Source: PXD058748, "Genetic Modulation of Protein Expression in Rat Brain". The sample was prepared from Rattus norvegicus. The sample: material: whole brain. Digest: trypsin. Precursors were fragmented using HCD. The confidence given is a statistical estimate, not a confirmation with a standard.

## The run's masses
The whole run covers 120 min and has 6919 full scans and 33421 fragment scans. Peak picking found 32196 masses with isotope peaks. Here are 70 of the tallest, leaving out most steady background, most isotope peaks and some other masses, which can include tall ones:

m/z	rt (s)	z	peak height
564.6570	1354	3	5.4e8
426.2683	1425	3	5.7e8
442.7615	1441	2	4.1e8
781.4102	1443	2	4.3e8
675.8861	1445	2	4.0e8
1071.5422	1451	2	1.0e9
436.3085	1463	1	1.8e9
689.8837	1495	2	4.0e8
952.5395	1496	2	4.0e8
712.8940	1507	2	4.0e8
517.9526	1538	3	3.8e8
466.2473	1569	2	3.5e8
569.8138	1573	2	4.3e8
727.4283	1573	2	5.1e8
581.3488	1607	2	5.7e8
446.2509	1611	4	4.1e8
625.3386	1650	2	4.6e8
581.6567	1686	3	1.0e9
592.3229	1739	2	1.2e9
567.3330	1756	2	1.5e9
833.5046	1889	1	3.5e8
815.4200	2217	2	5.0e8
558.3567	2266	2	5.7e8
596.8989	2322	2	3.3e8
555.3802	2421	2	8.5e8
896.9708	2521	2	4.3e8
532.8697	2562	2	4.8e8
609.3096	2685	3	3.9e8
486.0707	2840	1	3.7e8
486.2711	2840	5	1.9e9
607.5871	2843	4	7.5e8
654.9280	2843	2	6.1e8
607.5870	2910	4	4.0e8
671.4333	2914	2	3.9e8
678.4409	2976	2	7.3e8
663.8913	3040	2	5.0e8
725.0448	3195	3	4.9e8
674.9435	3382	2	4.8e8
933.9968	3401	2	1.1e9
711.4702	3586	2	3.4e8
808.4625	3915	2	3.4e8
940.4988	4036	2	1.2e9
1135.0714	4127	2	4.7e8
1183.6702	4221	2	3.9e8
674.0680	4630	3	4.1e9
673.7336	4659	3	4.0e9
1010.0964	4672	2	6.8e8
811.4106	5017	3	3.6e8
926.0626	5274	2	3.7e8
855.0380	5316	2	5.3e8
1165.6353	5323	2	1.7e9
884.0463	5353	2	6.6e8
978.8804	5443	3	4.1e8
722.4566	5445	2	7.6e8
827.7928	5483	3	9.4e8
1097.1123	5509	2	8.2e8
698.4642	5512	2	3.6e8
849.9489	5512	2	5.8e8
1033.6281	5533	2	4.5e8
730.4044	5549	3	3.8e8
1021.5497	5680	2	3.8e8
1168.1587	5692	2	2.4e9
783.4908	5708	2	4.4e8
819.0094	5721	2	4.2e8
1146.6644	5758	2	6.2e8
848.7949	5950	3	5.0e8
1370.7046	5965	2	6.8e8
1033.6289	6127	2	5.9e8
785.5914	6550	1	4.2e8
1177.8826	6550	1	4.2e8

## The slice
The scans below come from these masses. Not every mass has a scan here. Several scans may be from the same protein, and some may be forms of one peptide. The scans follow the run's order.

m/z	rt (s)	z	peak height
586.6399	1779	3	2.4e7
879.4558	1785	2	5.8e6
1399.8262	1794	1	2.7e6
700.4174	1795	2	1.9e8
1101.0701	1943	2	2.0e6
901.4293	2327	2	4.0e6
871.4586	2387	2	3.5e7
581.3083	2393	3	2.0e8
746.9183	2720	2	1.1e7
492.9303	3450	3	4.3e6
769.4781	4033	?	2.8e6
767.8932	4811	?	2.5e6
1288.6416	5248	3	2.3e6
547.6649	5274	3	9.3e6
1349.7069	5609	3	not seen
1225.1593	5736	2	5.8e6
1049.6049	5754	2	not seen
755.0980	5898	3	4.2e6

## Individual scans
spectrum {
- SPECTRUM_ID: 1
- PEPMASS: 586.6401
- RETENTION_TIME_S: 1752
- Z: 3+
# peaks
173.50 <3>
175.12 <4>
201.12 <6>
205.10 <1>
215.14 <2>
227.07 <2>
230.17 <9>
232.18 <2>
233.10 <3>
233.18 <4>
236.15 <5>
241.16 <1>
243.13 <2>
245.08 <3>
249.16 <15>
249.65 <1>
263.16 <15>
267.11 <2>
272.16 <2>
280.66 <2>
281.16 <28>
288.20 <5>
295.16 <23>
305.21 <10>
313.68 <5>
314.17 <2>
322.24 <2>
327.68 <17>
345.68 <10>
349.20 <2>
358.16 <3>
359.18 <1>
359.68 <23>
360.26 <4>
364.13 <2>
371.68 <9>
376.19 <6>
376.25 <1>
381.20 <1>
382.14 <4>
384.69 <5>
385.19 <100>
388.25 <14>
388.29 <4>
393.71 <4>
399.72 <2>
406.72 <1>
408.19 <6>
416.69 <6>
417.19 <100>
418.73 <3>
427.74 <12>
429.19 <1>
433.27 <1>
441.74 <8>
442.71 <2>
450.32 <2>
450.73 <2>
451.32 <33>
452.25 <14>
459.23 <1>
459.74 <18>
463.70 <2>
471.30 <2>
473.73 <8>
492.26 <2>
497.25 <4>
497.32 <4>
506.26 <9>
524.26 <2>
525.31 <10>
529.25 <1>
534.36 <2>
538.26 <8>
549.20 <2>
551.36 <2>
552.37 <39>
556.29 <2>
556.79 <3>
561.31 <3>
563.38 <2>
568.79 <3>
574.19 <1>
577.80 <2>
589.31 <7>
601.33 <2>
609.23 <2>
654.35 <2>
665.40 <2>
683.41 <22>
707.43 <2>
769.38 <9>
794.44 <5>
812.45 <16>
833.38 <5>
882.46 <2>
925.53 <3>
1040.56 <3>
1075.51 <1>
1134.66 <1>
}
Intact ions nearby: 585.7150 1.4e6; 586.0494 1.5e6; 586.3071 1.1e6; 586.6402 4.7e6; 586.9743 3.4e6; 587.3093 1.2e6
Interpreted peaks: 205.10 int. MT-CO; 215.14 int. IE-CO; 227.07 int. ED-H2O; 233.10 int. MT; 243.13 int. IE; 245.08 int. ED; 267.11 int. HE; 295.16 b2^2; 305.21 intact tag; 358.16 int. EDI; 359.68 b3^2; 364.13 int. HED-H2O; 382.14 int. HED; 408.19 b4-H2O^2; 417.19 b4^2; 451.32 y1; 452.25 b1; 473.73 b5^2; 525.31 b2-CH4SO; 529.25 b6-H2O^2; 534.36 y2-H2O; 538.26 b6^2; 552.37 y2; 561.31 a2; 589.31 b2; 654.35 b3-CH4SO; 665.40 y3-H2O; 683.41 y3; 769.38 b4-CH4SO; 794.44 y4-H2O; 812.45 y4; 833.38 b4; 882.46 b5-CH4SO; 925.53 y5; 1040.56 y6; 1075.51 b6
Top candidate: [TMTpro]-M[Oxidation]HEDIEMTK[TMTpro] - 99%
From: Excitatory amino acid transporter 2 (Slc1a2, P31596)

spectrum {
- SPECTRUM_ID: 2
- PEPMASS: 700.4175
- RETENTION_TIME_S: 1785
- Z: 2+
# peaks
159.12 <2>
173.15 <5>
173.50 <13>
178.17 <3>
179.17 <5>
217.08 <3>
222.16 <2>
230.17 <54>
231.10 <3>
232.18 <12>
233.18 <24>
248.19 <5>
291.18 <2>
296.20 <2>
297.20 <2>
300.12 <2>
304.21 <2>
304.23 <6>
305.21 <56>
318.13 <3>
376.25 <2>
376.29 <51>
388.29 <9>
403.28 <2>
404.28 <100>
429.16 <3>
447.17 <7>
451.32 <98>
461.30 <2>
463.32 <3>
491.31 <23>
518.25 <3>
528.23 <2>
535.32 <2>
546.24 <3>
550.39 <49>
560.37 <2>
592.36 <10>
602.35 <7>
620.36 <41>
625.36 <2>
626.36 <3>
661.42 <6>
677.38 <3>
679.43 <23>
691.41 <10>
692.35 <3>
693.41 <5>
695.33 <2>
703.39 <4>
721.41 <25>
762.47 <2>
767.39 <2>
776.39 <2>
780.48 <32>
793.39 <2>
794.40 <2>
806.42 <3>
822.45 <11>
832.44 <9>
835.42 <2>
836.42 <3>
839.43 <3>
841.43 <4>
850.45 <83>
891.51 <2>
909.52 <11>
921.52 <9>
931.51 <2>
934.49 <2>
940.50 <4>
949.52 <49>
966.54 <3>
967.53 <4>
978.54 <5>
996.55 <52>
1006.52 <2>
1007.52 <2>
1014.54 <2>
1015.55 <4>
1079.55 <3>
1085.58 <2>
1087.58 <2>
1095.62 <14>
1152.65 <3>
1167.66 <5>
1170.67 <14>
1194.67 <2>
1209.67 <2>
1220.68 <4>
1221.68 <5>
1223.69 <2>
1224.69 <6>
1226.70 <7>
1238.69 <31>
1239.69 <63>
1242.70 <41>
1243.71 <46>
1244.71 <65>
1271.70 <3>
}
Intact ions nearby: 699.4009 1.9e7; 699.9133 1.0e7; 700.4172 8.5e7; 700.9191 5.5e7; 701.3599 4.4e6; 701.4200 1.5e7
Interpreted peaks: 217.08 int. SE; 231.10 int. ET; 300.12 int. SET-H2O; 305.21 intact tag; 318.13 int. SET; 376.29 a1; 404.28 b1; 447.17 int. SETE; 451.32 y1; 463.32 a2; 491.31 b2; 550.39 y2; 592.36 a3; 602.35 b3-H2O; 620.36 b3; 661.42 y3-H2O; 679.43 y3; 691.41 precursor-H2O^2; 693.41 a4; 703.39 b4-H2O; 721.41 b4; 762.47 y4-H2O; 780.48 y4; 822.45 a5; 832.44 b5-H2O; 850.45 b5; 891.51 y5-H2O; 909.52 y5; 921.52 a6; 931.51 b6-H2O; 949.52 b6; 978.54 y6-H2O; 996.55 y6
Top candidate: [TMTpro]-VSETEVK[TMTpro] - 99%
From: Microtubule-associated protein 2 (Map2, P15146)

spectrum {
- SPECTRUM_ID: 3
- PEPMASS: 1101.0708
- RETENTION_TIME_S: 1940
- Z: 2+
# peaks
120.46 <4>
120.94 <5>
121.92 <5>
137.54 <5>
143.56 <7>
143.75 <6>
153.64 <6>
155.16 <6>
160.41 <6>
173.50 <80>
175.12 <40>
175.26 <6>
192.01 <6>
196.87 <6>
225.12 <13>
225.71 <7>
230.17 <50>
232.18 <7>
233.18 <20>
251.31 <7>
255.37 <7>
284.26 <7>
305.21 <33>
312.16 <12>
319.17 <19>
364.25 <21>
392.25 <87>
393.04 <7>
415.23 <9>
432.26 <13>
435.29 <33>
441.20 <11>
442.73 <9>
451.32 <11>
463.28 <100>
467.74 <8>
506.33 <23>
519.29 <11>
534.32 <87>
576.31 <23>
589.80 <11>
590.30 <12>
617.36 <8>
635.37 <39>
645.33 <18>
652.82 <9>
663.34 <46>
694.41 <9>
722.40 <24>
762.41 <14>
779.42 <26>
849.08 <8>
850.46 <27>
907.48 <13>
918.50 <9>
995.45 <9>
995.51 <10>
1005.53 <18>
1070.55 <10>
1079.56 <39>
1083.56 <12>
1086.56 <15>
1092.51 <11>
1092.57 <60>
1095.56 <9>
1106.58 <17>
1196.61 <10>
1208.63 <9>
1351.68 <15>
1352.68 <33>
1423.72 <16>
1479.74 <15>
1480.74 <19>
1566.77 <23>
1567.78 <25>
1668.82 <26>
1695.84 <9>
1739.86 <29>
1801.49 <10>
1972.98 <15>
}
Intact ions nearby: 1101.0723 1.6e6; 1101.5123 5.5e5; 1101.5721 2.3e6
Interpreted peaks: 175.12 y1; 305.21 intact tag; 319.17 y3; 364.25 a1; 392.25 b1; 415.23 y4-NH3; 432.26 y4; 435.29 a2; 463.28 b2; 506.33 a3; 519.29 y5; 534.32 b3; 576.31 y6; 617.36 b4-H2O; 635.37 b4; 645.33 y7-H2O; 663.34 y7; 694.41 a5; 722.40 b5; 762.41 y8; 779.42 b6; 850.46 b7; 907.48 b8; 918.50 y10; 1005.53 y11; 1092.57 precursor-NH3^2; 1095.56 b10; 1106.58 y12; 1196.61 b11; 1351.68 y15; 1479.74 y17; 1480.74 y17 isotope; 1566.77 y18; 1567.78 y18 isotope
Top candidate: [TMTpro]-SAATSGAGSTTSGVVSGSLGSR - 99%
From: E3 ubiquitin-protein ligase HUWE1 (Huwe1, P51593)

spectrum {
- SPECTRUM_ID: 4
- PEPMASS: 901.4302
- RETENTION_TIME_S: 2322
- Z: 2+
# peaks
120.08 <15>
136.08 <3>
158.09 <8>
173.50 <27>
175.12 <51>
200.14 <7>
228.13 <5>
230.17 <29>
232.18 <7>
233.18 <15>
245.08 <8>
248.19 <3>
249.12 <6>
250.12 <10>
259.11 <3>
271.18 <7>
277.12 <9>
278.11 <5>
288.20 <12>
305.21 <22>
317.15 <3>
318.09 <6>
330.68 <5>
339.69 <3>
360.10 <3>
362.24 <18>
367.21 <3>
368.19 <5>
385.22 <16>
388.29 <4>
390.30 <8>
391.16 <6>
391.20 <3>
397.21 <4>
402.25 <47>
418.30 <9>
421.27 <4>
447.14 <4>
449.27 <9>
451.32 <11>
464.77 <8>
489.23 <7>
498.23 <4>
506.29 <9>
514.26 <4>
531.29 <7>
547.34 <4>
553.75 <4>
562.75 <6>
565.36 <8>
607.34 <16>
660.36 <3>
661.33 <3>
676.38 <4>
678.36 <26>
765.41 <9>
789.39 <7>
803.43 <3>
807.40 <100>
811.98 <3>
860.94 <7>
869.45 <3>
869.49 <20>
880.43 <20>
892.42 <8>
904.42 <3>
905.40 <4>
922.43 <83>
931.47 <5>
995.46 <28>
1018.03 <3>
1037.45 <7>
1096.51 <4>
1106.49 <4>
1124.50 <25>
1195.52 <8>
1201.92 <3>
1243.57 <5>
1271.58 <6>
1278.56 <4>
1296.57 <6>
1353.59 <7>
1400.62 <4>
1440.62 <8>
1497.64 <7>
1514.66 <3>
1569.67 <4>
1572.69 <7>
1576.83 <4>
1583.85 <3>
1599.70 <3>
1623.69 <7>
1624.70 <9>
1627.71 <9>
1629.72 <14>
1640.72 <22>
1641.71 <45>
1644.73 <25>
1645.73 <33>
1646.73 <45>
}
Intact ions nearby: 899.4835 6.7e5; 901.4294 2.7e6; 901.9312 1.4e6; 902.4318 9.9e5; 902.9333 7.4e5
Interpreted peaks: 120.08 Imm-F; 158.09 y1-NH3; 175.12 y1; 200.14 int. NL-CO; 228.13 int. NL; 245.08 int. DE; 249.12 int. EF-CO; 259.11 int. EF-H2O; 271.18 y2-NH3; 277.12 int. EF; 288.20 y2; 305.21 intact tag; 317.15 int. SGTA; 318.09 int. SDD; 360.10 int. DDE; 362.24 b1; 385.22 y3-NH3; 391.16 int. FEN; 402.25 y3; 421.27 a2; 447.14 int. SDDE; 449.27 b2; 506.29 b3; 514.26 y4-NH3; 531.29 y4; 607.34 b4; 660.36 b5-H2O; 661.33 y5-NH3; 678.36 y5; 765.41 b6; 789.39 y6-H2O; 807.40 y6; 880.43 b7; 892.42 precursor-H2O^2; 904.42 y7-H2O; 905.40 y7-NH3; 922.43 y7; 995.46 b8; 1037.45 y8; 1096.51 a9; 1106.49 b9-H2O; 1124.50 b9; 1195.52 y10; 1243.57 a10; 1271.58 b10; 1278.56 y11-H2O; 1296.57 y11; 1353.59 y12; 1400.62 b11; 1440.62 y13; 1514.66 b12
Top candidate: [TMTpro]-GSGTASDDEFENLR - 99%
From: E3 ubiquitin-protein ligase HUWE1 (Huwe1, P51593)

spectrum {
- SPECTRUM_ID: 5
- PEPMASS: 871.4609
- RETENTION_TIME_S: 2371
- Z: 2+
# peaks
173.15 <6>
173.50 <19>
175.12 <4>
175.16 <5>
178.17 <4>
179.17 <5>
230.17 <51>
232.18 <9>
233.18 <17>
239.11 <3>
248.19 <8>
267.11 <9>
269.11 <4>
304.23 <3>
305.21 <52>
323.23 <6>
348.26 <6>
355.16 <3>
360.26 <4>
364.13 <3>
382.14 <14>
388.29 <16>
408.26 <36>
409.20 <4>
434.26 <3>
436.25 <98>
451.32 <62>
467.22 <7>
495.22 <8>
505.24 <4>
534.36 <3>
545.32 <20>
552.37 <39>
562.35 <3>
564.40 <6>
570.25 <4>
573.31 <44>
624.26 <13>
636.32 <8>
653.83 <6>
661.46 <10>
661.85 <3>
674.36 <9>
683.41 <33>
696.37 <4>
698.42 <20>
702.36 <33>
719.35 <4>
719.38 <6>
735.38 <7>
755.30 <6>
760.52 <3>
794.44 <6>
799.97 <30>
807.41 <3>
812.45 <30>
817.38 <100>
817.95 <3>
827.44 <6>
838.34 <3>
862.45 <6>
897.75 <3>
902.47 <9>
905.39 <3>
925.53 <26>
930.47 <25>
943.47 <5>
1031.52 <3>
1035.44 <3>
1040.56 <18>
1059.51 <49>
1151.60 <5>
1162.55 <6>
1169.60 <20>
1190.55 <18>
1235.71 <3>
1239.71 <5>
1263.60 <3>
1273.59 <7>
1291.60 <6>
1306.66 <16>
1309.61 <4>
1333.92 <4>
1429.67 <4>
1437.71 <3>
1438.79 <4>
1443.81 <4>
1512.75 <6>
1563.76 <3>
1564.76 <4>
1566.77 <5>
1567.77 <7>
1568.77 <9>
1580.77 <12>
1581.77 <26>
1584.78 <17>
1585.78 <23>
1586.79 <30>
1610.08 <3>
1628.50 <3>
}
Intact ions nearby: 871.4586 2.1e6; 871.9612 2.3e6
Compared with scan 1, the neutral mass is about 15.99 Da lighter. The peaks in common include scan 1's y1, y2, y3, y4, y5 and y6. Shifted by that mass, divided by the ion's charge: scan 1's b1 to 436.25, b2 to 573.31, b4 to 817.38, b4^2 to 409.20, b6 to 1059.51.
Interpreted peaks: 239.11 int. HE-CO; 267.11 int. HE; 305.21 intact tag; 364.13 int. HED-H2O; 382.14 int. HED; 408.26 a1; 409.20 b4^2; 436.25 b1; 451.32 y1; 495.22 int. HEDI; 534.36 y2-H2O; 545.32 a2; 552.37 y2; 573.31 b2; 653.83 y8^2; 674.36 a3; 683.41 y3; 702.36 b3; 794.44 y4-H2O; 812.45 y4; 817.38 b4; 862.45 precursor-H2O^2; 902.47 a5; 925.53 y5; 930.47 b5; 1031.52 a6; 1040.56 y6; 1059.51 b6; 1151.60 y7-H2O; 1162.55 a7; 1169.60 y7; 1190.55 b7; 1263.60 a8; 1273.59 b8-H2O; 1291.60 b8; 1306.66 y8
Top candidate: [TMTpro]-MHEDIEMTK[TMTpro] - 99%
From: Excitatory amino acid transporter 2 (Slc1a2, P31596)

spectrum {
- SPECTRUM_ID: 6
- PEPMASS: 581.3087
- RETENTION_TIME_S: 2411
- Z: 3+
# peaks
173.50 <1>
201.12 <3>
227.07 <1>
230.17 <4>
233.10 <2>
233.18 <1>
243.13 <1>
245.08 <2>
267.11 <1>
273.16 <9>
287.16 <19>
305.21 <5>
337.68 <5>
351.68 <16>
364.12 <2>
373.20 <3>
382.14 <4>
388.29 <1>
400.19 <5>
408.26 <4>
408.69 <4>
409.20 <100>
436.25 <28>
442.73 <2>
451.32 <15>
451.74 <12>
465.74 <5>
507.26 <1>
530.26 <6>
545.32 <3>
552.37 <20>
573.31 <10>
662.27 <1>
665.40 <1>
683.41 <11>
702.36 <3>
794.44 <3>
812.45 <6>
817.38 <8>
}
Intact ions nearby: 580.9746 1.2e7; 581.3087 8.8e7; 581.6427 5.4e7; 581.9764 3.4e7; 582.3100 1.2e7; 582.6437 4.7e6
The same neutral mass as scan 5, at another charge. The peaks in common include scan 5's b2, b3, b4, b4^2, y1, y2, y3 and y4.
Interpreted peaks: 227.07 int. ED-H2O; 233.10 int. MT; 243.13 int. IE; 245.08 int. ED; 267.11 int. HE; 287.16 b2^2; 305.21 intact tag; 351.68 b3^2; 364.12 int. HED-H2O; 382.14 int. HED; 400.19 b4-H2O^2; 408.26 a1; 409.20 b4^2; 436.25 b1; 451.32 y1; 465.74 b5^2; 530.26 b6^2; 545.32 a2; 552.37 y2; 573.31 b2; 665.40 y3-H2O; 683.41 y3; 702.36 b3; 794.44 y4-H2O; 812.45 y4; 817.38 b4
Top candidate: [TMTpro]-MHEDIEMTK[TMTpro] - 99%
From: Excitatory amino acid transporter 2 (Slc1a2, P31596)

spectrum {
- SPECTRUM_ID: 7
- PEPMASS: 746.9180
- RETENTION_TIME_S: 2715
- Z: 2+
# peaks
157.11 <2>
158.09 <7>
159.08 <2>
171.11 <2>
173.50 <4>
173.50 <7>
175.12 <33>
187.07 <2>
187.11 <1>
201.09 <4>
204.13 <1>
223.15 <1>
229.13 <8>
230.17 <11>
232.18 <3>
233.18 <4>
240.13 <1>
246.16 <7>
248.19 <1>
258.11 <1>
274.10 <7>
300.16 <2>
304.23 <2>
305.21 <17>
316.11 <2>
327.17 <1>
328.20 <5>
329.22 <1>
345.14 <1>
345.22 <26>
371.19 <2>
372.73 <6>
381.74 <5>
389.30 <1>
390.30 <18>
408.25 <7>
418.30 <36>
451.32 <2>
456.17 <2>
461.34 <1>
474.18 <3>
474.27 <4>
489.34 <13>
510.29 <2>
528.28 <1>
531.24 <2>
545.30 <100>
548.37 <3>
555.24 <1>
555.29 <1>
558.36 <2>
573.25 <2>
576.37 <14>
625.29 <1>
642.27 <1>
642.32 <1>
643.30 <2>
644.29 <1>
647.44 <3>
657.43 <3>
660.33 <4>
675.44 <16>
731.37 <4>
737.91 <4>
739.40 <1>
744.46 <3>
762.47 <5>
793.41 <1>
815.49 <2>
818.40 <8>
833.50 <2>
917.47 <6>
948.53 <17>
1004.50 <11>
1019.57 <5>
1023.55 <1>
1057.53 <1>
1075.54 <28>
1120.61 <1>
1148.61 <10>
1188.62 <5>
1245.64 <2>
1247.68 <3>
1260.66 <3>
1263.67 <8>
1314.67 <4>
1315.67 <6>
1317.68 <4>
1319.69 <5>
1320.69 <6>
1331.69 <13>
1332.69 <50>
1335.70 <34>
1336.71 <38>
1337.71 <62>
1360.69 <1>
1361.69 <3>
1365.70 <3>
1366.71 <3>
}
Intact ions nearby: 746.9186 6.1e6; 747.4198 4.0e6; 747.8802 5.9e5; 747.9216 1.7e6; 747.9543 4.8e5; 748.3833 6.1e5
Interpreted peaks: 157.11 y1-H2O; 158.09 y1-NH3; 159.08 int. AS; 171.11 int. VA; 175.12 y1; 187.07 int. AD; 187.11 int. SV; 201.09 int. AE; 229.13 y2-NH3; 246.16 y2; 258.11 int. ADA; 274.10 int. SAD; 300.16 int. AEV; 305.21 intact tag; 316.11 int. DAE; 328.20 y3-NH3; 345.14 int. SADA; 345.22 y3; 371.19 int. AEVA; 390.30 a1; 418.30 b1; 461.34 a2; 474.27 y4; 489.34 b2; 528.28 y5-NH3; 545.30 y5; 548.37 a3; 558.36 b3-H2O; 576.37 b3; 642.32 y6-H2O; 643.30 y6-NH3; 647.44 a4; 657.43 b4-H2O; 660.33 y6; 675.44 b4; 731.37 y7; 737.91 precursor-H2O^2; 744.46 b5-H2O; 762.47 b5; 815.49 b6-H2O; 818.40 y8; 833.50 b6; 917.47 y9; 948.53 b7; 1004.50 y10; 1019.57 b8; 1057.53 y11-H2O; 1075.54 y11; 1120.61 a9; 1148.61 b9; 1247.68 b10
Top candidate: [TMTpro]-LASVSADAEVAR - 99%
From: Microtubule-associated protein 2 (Map2, P15146)

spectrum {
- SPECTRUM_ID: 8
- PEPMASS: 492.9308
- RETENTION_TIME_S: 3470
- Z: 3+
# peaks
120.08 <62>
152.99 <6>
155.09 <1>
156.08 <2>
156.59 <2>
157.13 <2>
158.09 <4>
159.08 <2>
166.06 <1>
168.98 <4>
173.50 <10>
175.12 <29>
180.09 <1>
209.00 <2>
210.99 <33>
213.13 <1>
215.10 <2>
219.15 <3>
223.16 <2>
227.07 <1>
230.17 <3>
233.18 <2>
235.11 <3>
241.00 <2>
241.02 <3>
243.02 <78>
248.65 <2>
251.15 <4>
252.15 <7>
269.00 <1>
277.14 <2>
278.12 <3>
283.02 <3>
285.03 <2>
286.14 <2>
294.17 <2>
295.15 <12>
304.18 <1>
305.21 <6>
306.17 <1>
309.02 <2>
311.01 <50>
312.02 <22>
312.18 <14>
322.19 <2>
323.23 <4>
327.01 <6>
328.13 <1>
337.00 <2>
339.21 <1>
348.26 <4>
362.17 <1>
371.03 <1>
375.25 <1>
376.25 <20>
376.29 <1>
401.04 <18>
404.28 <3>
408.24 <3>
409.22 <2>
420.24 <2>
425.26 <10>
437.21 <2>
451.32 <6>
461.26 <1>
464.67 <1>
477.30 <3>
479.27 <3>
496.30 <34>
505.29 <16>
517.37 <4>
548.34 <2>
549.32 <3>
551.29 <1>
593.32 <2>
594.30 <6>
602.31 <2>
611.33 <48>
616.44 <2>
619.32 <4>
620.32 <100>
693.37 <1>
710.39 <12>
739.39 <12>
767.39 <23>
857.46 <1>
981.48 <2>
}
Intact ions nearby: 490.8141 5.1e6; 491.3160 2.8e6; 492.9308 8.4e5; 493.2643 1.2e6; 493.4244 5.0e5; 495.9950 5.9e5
Interpreted peaks: 120.08 Imm-F; 156.59 y2^2; 158.09 y1-NH3; 175.12 y1; 213.13 y3^2; 215.10 int. VD; 223.16 int. LH-CO; 248.65 y4^2; 251.15 int. LH; 286.14 int. VDA; 294.17 y2-H2O; 295.15 y2-NH3; 305.21 intact tag; 306.17 y5^2; 312.18 y2; 322.19 int. ALH; 348.26 a1; 362.17 int. DFV; 376.25 b1; 408.24 y3-NH3; 425.26 y3; 437.21 int. DALH; 477.30 a2; 479.27 y4-NH3; 496.30 y4; 505.29 b2; 593.32 y5-H2O; 594.30 y5-NH3; 602.31 b3-H2O; 611.33 y5; 620.32 b3; 693.37 y6-NH3; 710.39 y6; 739.39 a4; 767.39 b4; 857.46 y7; 981.48 b6
Top candidate: [TMTpro]-AEDFVDALHR - 99%
From: Far upstream element binding protein 3 (Fubp3, G3V829)

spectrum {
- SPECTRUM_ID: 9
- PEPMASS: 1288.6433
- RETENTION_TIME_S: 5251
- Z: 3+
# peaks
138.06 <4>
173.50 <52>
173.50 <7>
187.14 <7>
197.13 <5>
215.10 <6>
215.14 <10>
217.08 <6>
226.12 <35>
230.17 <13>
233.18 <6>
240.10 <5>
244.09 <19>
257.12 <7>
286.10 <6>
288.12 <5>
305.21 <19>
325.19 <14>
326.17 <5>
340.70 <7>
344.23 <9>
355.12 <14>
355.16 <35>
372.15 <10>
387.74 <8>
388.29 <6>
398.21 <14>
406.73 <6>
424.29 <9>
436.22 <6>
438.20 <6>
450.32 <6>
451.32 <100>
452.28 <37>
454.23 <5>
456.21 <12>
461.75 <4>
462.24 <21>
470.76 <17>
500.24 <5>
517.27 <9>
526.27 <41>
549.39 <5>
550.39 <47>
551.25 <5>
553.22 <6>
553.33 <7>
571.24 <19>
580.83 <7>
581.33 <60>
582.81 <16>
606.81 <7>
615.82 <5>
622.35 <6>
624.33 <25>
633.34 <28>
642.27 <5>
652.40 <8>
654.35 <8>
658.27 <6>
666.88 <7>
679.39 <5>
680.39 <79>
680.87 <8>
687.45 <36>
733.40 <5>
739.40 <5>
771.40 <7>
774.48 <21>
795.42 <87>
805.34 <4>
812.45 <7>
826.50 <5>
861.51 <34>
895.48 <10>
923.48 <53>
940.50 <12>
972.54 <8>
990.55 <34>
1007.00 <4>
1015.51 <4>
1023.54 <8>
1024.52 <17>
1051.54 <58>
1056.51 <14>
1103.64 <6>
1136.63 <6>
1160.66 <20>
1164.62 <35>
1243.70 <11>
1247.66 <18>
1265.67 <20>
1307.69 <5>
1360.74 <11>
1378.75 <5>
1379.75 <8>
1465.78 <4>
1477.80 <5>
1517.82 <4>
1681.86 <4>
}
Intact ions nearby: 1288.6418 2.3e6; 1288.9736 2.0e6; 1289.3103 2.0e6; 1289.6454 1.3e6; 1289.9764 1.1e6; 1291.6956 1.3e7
Interpreted peaks: 187.14 int. LT-CO; 197.13 int. LT-H2O; 215.10 int. VD; 215.14 int. LT; 217.08 int. SE; 226.12 int. PQ; 244.09 int. DQ; 257.12 int. QQ; 288.12 int. SEA; 305.21 intact tag; 344.23 y3^2; 355.16 int. PQE; 372.15 int. DQQ; 387.74 y4^2; 424.29 a1; 451.32 y1; 452.28 b1; 456.21 int. PQET; 550.39 y2; 553.33 a2; 571.24 int. PQETD; 580.83 y8^2; 581.33 b2; 622.35 y9-CH4SO^2; 652.40 a3; 654.35 y9^2; 658.27 int. PQETDS; 680.39 b3; 687.45 y3; 739.40 y11-CH4SO^2; 771.40 y11^2; 774.48 y4; 795.42 b4; 861.51 y5; 895.48 a5; 923.48 b5; 972.54 y6-H2O; 990.55 y6; 1023.54 a6; 1024.52 y16-CH4SO^2; 1051.54 b6; 1056.51 y16^2; 1103.64 y7; 1136.63 a7; 1160.66 y8; 1164.62 b7; 1243.70 y9-CH4SO; 1247.66 b8-H2O; 1265.67 b8; 1307.69 y9; 1360.74 b9-H2O; 1378.75 b9; 1465.78 b10; 1477.80 y11-CH4SO; 1681.86 b12
Top candidate: [TMTpro]-FEVDQQLTLSSEAPQETDSFM[Oxidation]GIESSHVK[TMTpro] - 99%
From: Microtubule-associated protein 2 (Map2, P15146)

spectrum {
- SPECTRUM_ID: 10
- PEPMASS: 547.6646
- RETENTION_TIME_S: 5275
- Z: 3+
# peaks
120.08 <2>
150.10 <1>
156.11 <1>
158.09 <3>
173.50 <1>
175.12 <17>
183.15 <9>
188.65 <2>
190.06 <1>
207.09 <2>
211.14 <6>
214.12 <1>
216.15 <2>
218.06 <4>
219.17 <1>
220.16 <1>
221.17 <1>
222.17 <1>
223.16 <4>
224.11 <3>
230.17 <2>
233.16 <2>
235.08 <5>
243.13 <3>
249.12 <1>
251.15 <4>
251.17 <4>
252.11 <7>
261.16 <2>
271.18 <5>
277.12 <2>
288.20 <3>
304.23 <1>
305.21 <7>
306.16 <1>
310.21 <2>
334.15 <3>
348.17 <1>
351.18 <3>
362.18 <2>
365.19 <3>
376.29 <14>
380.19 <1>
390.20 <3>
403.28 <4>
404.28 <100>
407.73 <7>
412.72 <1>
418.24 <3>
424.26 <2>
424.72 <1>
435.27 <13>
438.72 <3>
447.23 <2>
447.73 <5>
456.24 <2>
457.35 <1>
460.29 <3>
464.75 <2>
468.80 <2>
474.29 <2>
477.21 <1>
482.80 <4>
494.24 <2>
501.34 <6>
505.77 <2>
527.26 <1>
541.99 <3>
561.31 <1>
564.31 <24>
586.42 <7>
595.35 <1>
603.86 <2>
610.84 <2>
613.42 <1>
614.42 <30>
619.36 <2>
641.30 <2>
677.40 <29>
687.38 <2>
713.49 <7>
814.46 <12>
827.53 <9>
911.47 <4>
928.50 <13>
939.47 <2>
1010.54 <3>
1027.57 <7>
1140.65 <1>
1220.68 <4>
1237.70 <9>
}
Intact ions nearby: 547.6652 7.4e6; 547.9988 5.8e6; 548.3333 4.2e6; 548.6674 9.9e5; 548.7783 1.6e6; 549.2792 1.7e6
Interpreted peaks: 120.08 Imm-F; 158.09 y1-NH3; 175.12 y1; 183.15 int. PI-CO; 211.14 int. PI; 214.12 int. VN; 223.16 int. HL-CO; 224.11 int. NH-CO; 233.16 int. FL-CO; 243.13 int. LE; 249.12 int. EF-CO; 251.15 int. HL; 252.11 int. NH; 261.16 int. FL; 271.18 y2-NH3; 277.12 int. EF; 288.20 y2; 305.21 intact tag; 310.21 int. PIV; 351.18 int. VNH; 362.18 int. HLE-H2O; 365.19 int. NHL; 376.29 a1; 380.19 int. HLE; 390.20 int. LEF; 404.28 b1; 407.73 y6^2; 418.24 y3-NH3; 424.26 int. PIVN; 435.27 y3; 456.24 y7-NH3^2; 464.75 y7^2; 474.29 b6-NH3^2; 482.80 b6^2; 494.24 int. NHLE; 501.34 b2; 505.77 y8-NH3^2; 527.26 int. HLEF; 541.99 precursor-NH3^3; 561.31 int. PIVNH; 564.31 y4; 586.42 a3; 595.35 b8-NH3^2; 603.86 b8^2; 610.84 y10-NH3^2; 614.42 b3; 619.36 y10^2; 677.40 y5; 713.49 b4; 814.46 y6; 827.53 b5; 911.47 y7-NH3; 928.50 y7; 1010.54 y8-NH3; 1027.57 y8; 1140.65 y9; 1220.68 y10-NH3; 1237.70 y10
Top candidate: [TMTpro]-VPIVNHLEFLR - 99%
From: E3 ubiquitin-protein ligase HUWE1 (Huwe1, P51593)

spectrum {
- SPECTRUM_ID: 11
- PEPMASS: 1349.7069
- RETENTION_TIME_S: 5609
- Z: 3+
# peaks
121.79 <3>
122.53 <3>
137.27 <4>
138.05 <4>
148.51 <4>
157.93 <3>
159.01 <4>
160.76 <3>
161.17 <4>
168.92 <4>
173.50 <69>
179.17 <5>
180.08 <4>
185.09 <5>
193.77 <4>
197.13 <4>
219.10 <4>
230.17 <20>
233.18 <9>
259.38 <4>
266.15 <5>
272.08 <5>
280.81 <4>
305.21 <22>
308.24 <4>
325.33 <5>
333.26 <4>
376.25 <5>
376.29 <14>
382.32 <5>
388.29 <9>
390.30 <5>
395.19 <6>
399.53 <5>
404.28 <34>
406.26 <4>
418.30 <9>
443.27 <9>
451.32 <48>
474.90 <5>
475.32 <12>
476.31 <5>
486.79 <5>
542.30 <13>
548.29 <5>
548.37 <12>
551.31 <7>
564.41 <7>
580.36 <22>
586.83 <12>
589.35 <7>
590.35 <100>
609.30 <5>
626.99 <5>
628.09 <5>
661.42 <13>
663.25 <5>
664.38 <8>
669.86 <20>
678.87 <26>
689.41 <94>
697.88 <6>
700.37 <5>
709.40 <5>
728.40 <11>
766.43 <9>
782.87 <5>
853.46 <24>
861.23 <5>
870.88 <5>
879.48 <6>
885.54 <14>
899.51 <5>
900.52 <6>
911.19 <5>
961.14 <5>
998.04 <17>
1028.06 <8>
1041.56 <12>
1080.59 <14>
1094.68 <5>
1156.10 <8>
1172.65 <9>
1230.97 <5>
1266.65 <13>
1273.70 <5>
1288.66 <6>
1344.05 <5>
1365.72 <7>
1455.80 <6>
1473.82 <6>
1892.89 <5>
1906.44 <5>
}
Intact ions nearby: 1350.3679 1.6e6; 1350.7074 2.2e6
Interpreted peaks: 185.09 int. SP; 197.13 int. VP; 305.21 intact tag; 376.29 a1; 404.28 b1; 451.32 y1; 475.32 b2; 580.36 y2; 590.35 b3; 661.42 a4; 689.41 b4; 709.40 y3; 766.43 y4; 853.46 y5; 885.54 b6; 998.04 b17^2; 1041.56 b18^2; 1080.59 y7; 1172.65 b9; 1266.65 y9; 1273.70 b10; 1365.72 y10; 1455.80 b12-H2O; 1473.82 b12
Top candidate: [TMTpro]-VADVPVSEATTVLGDVHSPAVEGFVGENISGEEK[TMTpro] - 99%
From: Microtubule-associated protein 2 (Map2, P15146)

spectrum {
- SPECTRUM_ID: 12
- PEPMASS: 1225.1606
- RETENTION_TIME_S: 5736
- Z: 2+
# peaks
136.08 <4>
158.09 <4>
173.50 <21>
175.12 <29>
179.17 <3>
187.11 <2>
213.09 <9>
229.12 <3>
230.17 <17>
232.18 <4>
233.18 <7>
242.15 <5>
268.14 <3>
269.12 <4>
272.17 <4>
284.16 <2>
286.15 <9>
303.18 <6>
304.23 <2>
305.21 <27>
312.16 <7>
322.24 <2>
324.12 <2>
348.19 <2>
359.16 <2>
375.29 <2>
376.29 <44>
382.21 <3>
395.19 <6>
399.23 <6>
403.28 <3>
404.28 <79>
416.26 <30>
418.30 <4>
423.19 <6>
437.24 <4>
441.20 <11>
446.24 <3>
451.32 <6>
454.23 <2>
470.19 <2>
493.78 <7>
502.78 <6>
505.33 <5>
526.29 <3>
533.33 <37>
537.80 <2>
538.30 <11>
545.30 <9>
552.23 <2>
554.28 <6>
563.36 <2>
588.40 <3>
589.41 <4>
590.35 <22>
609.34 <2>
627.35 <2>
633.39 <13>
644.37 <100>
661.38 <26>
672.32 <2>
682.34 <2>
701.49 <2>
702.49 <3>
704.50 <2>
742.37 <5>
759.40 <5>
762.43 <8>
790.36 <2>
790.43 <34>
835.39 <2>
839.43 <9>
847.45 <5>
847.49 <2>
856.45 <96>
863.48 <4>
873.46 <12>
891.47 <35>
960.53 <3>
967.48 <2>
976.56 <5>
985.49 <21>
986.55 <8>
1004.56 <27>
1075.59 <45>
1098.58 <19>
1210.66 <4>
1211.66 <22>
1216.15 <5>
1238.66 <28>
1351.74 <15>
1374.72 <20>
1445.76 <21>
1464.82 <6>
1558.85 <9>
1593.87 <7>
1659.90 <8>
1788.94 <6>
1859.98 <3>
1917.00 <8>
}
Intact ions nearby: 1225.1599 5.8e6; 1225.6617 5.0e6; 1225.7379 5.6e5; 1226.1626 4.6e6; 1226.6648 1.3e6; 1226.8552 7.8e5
Interpreted peaks: 136.08 Imm-Y; 158.09 y1-NH3; 175.12 y1; 213.09 int. PD; 229.12 int. VE; 242.15 int. LQ; 286.15 y2-NH3; 303.18 y2; 305.21 intact tag; 312.16 int. PDV; 348.19 int. LAY; 359.16 int. GAET; 376.29 a1; 399.23 y3-NH3; 404.28 b1; 416.26 y3; 441.20 int. EPDV; 505.33 a2; 533.33 b2; 545.30 y4; 554.28 int. PDVEL; 590.35 b3; 627.35 y5-NH3; 633.39 a4; 644.37 y5; 661.38 b4; 682.34 int. PDVELQ; 742.37 y6-NH3; 759.40 y6; 762.43 a5; 790.43 b5; 839.43 y7-NH3; 856.45 y7; 863.48 a6; 873.46 b6-H2O; 891.47 b6; 967.48 y8-H2O; 976.56 a7; 985.49 y8; 986.55 b7-H2O; 1004.56 b7; 1075.59 b8; 1098.58 y9; 1210.66 a9; 1211.66 y10; 1216.15 precursor-H2O^2; 1238.66 b9; 1351.74 b10; 1374.72 y11; 1445.76 y12; 1464.82 b11; 1558.85 y13; 1593.87 b12; 1659.90 y14; 1788.94 y15; 1859.98 y16; 1917.00 y17
Top candidate: [TMTpro]-VEGAETLAYLIEPDVELQR - 99%
From: Armadillo repeat-containing protein 8 (Armc8, F1M943)

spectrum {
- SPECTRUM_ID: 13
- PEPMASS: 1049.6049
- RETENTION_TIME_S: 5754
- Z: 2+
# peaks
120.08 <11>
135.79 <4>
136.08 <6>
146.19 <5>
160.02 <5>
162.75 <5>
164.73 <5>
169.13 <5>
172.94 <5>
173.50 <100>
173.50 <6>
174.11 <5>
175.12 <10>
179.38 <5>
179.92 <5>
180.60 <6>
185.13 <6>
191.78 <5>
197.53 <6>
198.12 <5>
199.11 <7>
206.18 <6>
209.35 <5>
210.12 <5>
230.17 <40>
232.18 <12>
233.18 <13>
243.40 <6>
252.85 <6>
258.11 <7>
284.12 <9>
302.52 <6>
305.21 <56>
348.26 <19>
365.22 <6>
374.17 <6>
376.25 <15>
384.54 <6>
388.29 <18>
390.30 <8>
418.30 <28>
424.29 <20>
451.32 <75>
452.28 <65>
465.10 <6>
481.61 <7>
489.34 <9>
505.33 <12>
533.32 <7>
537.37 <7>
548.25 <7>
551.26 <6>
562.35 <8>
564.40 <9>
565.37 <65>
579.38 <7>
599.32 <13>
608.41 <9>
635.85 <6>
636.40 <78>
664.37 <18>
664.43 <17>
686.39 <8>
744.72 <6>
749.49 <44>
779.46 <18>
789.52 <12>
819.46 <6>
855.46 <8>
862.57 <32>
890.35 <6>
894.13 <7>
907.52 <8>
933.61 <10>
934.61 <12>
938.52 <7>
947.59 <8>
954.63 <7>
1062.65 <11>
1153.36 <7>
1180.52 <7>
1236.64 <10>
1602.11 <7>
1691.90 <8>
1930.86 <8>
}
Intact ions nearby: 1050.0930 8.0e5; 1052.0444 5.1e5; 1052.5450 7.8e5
Interpreted peaks: 120.08 Imm-F; 185.13 int. LA; 258.11 int. EQ; 305.21 intact tag; 424.29 a1; 451.32 y1; 452.28 b1; 537.37 a2; 565.37 b2; 608.41 a3; 636.40 b3; 664.43 y3; 749.49 b4; 779.46 y4; 862.57 b5; 907.52 y5; 933.61 b6; 934.61 b6 isotope; 1062.65 b7; 1236.64 y8
Top candidate: [TMTpro]-FLALLAEEQDVNK[TMTpro] - 99%
From: SH3 domain-binding protein 1 (Sh3bp1, D3ZFJ3)

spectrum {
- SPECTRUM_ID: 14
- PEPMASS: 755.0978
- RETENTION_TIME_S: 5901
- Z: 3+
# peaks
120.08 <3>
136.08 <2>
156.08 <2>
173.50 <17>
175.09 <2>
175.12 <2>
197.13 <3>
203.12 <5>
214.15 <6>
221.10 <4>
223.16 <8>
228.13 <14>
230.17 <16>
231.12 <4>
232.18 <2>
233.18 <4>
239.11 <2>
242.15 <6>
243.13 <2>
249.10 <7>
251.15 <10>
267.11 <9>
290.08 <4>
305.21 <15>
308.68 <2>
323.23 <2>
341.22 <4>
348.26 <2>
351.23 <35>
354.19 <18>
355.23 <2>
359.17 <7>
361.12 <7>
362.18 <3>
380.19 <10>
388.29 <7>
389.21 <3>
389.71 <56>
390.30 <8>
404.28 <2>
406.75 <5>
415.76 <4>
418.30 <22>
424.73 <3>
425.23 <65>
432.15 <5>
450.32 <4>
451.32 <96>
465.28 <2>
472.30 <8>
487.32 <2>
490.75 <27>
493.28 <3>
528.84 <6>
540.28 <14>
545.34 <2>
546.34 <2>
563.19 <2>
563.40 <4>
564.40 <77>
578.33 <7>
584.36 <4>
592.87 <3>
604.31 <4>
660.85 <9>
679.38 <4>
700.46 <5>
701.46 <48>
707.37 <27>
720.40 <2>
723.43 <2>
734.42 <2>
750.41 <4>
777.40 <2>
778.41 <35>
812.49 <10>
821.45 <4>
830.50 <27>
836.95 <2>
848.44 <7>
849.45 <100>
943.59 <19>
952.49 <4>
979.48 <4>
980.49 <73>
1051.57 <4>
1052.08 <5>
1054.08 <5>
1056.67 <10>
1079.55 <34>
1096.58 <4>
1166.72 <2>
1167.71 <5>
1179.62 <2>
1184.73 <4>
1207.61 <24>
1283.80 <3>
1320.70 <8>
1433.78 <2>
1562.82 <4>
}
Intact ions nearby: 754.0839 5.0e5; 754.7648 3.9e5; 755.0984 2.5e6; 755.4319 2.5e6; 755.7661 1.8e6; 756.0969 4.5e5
Interpreted peaks: 203.12 int. MV-CO; 214.15 int. QI-CO; 223.16 int. HL-CO; 228.13 int. VQ; 231.12 int. MV; 239.11 int. EH-CO; 242.15 int. QI; 243.13 int. LE; 249.10 int. EH-H2O; 251.15 int. HL; 267.11 int. EH; 290.08 int. C[Carbamidomethyl]E; 305.21 intact tag; 341.22 int. VQI; 351.23 y3^2; 355.23 int. QIL; 359.17 int. MVQ; 361.12 int. C[Carbamidomethyl]EA; 362.18 int. LEH-H2O; 380.19 int. LEH; 390.30 a1; 406.75 y4-H2O^2; 415.76 y4^2; 418.30 b1; 432.15 int. C[Carbamidomethyl]EAA; 451.32 y1; 472.30 y5^2; 493.28 int. ILEH; 528.84 y6^2; 564.40 y2; 578.33 b2; 584.36 y7-NH3^2; 592.87 y7^2; 679.38 a3; 701.46 y3; 707.37 b3; 750.41 a4; 778.41 b4; 812.49 y4-H2O; 821.45 a5; 830.50 y4; 849.45 b5; 943.59 y5; 952.49 a6; 980.49 b6; 1056.67 y6; 1079.55 b7; 1166.72 y7-H2O; 1167.71 y7-NH3; 1179.62 a8; 1184.73 y7; 1207.61 b8; 1283.80 y8; 1320.70 b9; 1433.78 b10; 1562.82 b11
Top candidate: [TMTpro]-LC[Carbamidomethyl]EAAMVQILEHLK[TMTpro] - 99%
From: VPS35 endosomal protein-sorting factor-like (Vps35l, Q5XI83)

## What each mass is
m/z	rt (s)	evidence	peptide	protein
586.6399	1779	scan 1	[TMTpro]-M[Oxidation]HEDIEMTK[TMTpro]	Slc1a2
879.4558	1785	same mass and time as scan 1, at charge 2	[TMTpro]-M[Oxidation]HEDIEMTK[TMTpro]	Slc1a2
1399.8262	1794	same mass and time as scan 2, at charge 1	[TMTpro]-VSETEVK[TMTpro]	Map2
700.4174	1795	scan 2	[TMTpro]-VSETEVK[TMTpro]	Map2
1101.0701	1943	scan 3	[TMTpro]-SAATSGAGSTTSGVVSGSLGSR	Huwe1
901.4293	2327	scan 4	[TMTpro]-GSGTASDDEFENLR	Huwe1
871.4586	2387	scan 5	[TMTpro]-MHEDIEMTK[TMTpro]	Slc1a2
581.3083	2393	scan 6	[TMTpro]-MHEDIEMTK[TMTpro]	Slc1a2
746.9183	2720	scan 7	[TMTpro]-LASVSADAEVAR	Map2
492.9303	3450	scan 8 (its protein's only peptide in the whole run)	[TMTpro]-AEDFVDALHR	Fubp3 (rests on one peptide)
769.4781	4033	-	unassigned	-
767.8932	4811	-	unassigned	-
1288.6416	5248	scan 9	[TMTpro]-FEVDQQLTLSSEAPQETDSFM[Oxidation]GIESSHVK[TMTpro]	Map2
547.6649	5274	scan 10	[TMTpro]-VPIVNHLEFLR	Huwe1
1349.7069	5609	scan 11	[TMTpro]-VADVPVSEATTVLGDVHSPAVEGFVGENISGEEK[TMTpro]	Map2
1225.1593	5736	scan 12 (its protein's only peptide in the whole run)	[TMTpro]-VEGAETLAYLIEPDVELQR	Armc8 (rests on one peptide)
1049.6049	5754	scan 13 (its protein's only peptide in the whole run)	[TMTpro]-FLALLAEEQDVNK[TMTpro]	Sh3bp1 (rests on one peptide)
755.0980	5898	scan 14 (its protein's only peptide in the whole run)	[TMTpro]-LC[Carbamidomethyl]EAAMVQILEHLK[TMTpro]	Vps35l (rests on one peptide)

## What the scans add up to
- Scans 2, 7, 9 and 11: 4 peptides of Microtubule-associated protein 2 (Map2, P15146). These scans cover residues 380-413, 823-834, 1079-1107 and 1112-1118 of its 1861 residues.
- Scans 3, 4 and 10: 3 peptides of E3 ubiquitin-protein ligase HUWE1 (Huwe1, P51593). These scans cover residues 1920-1941, 1978-1991 and 2749-2759 of its 4454 residues.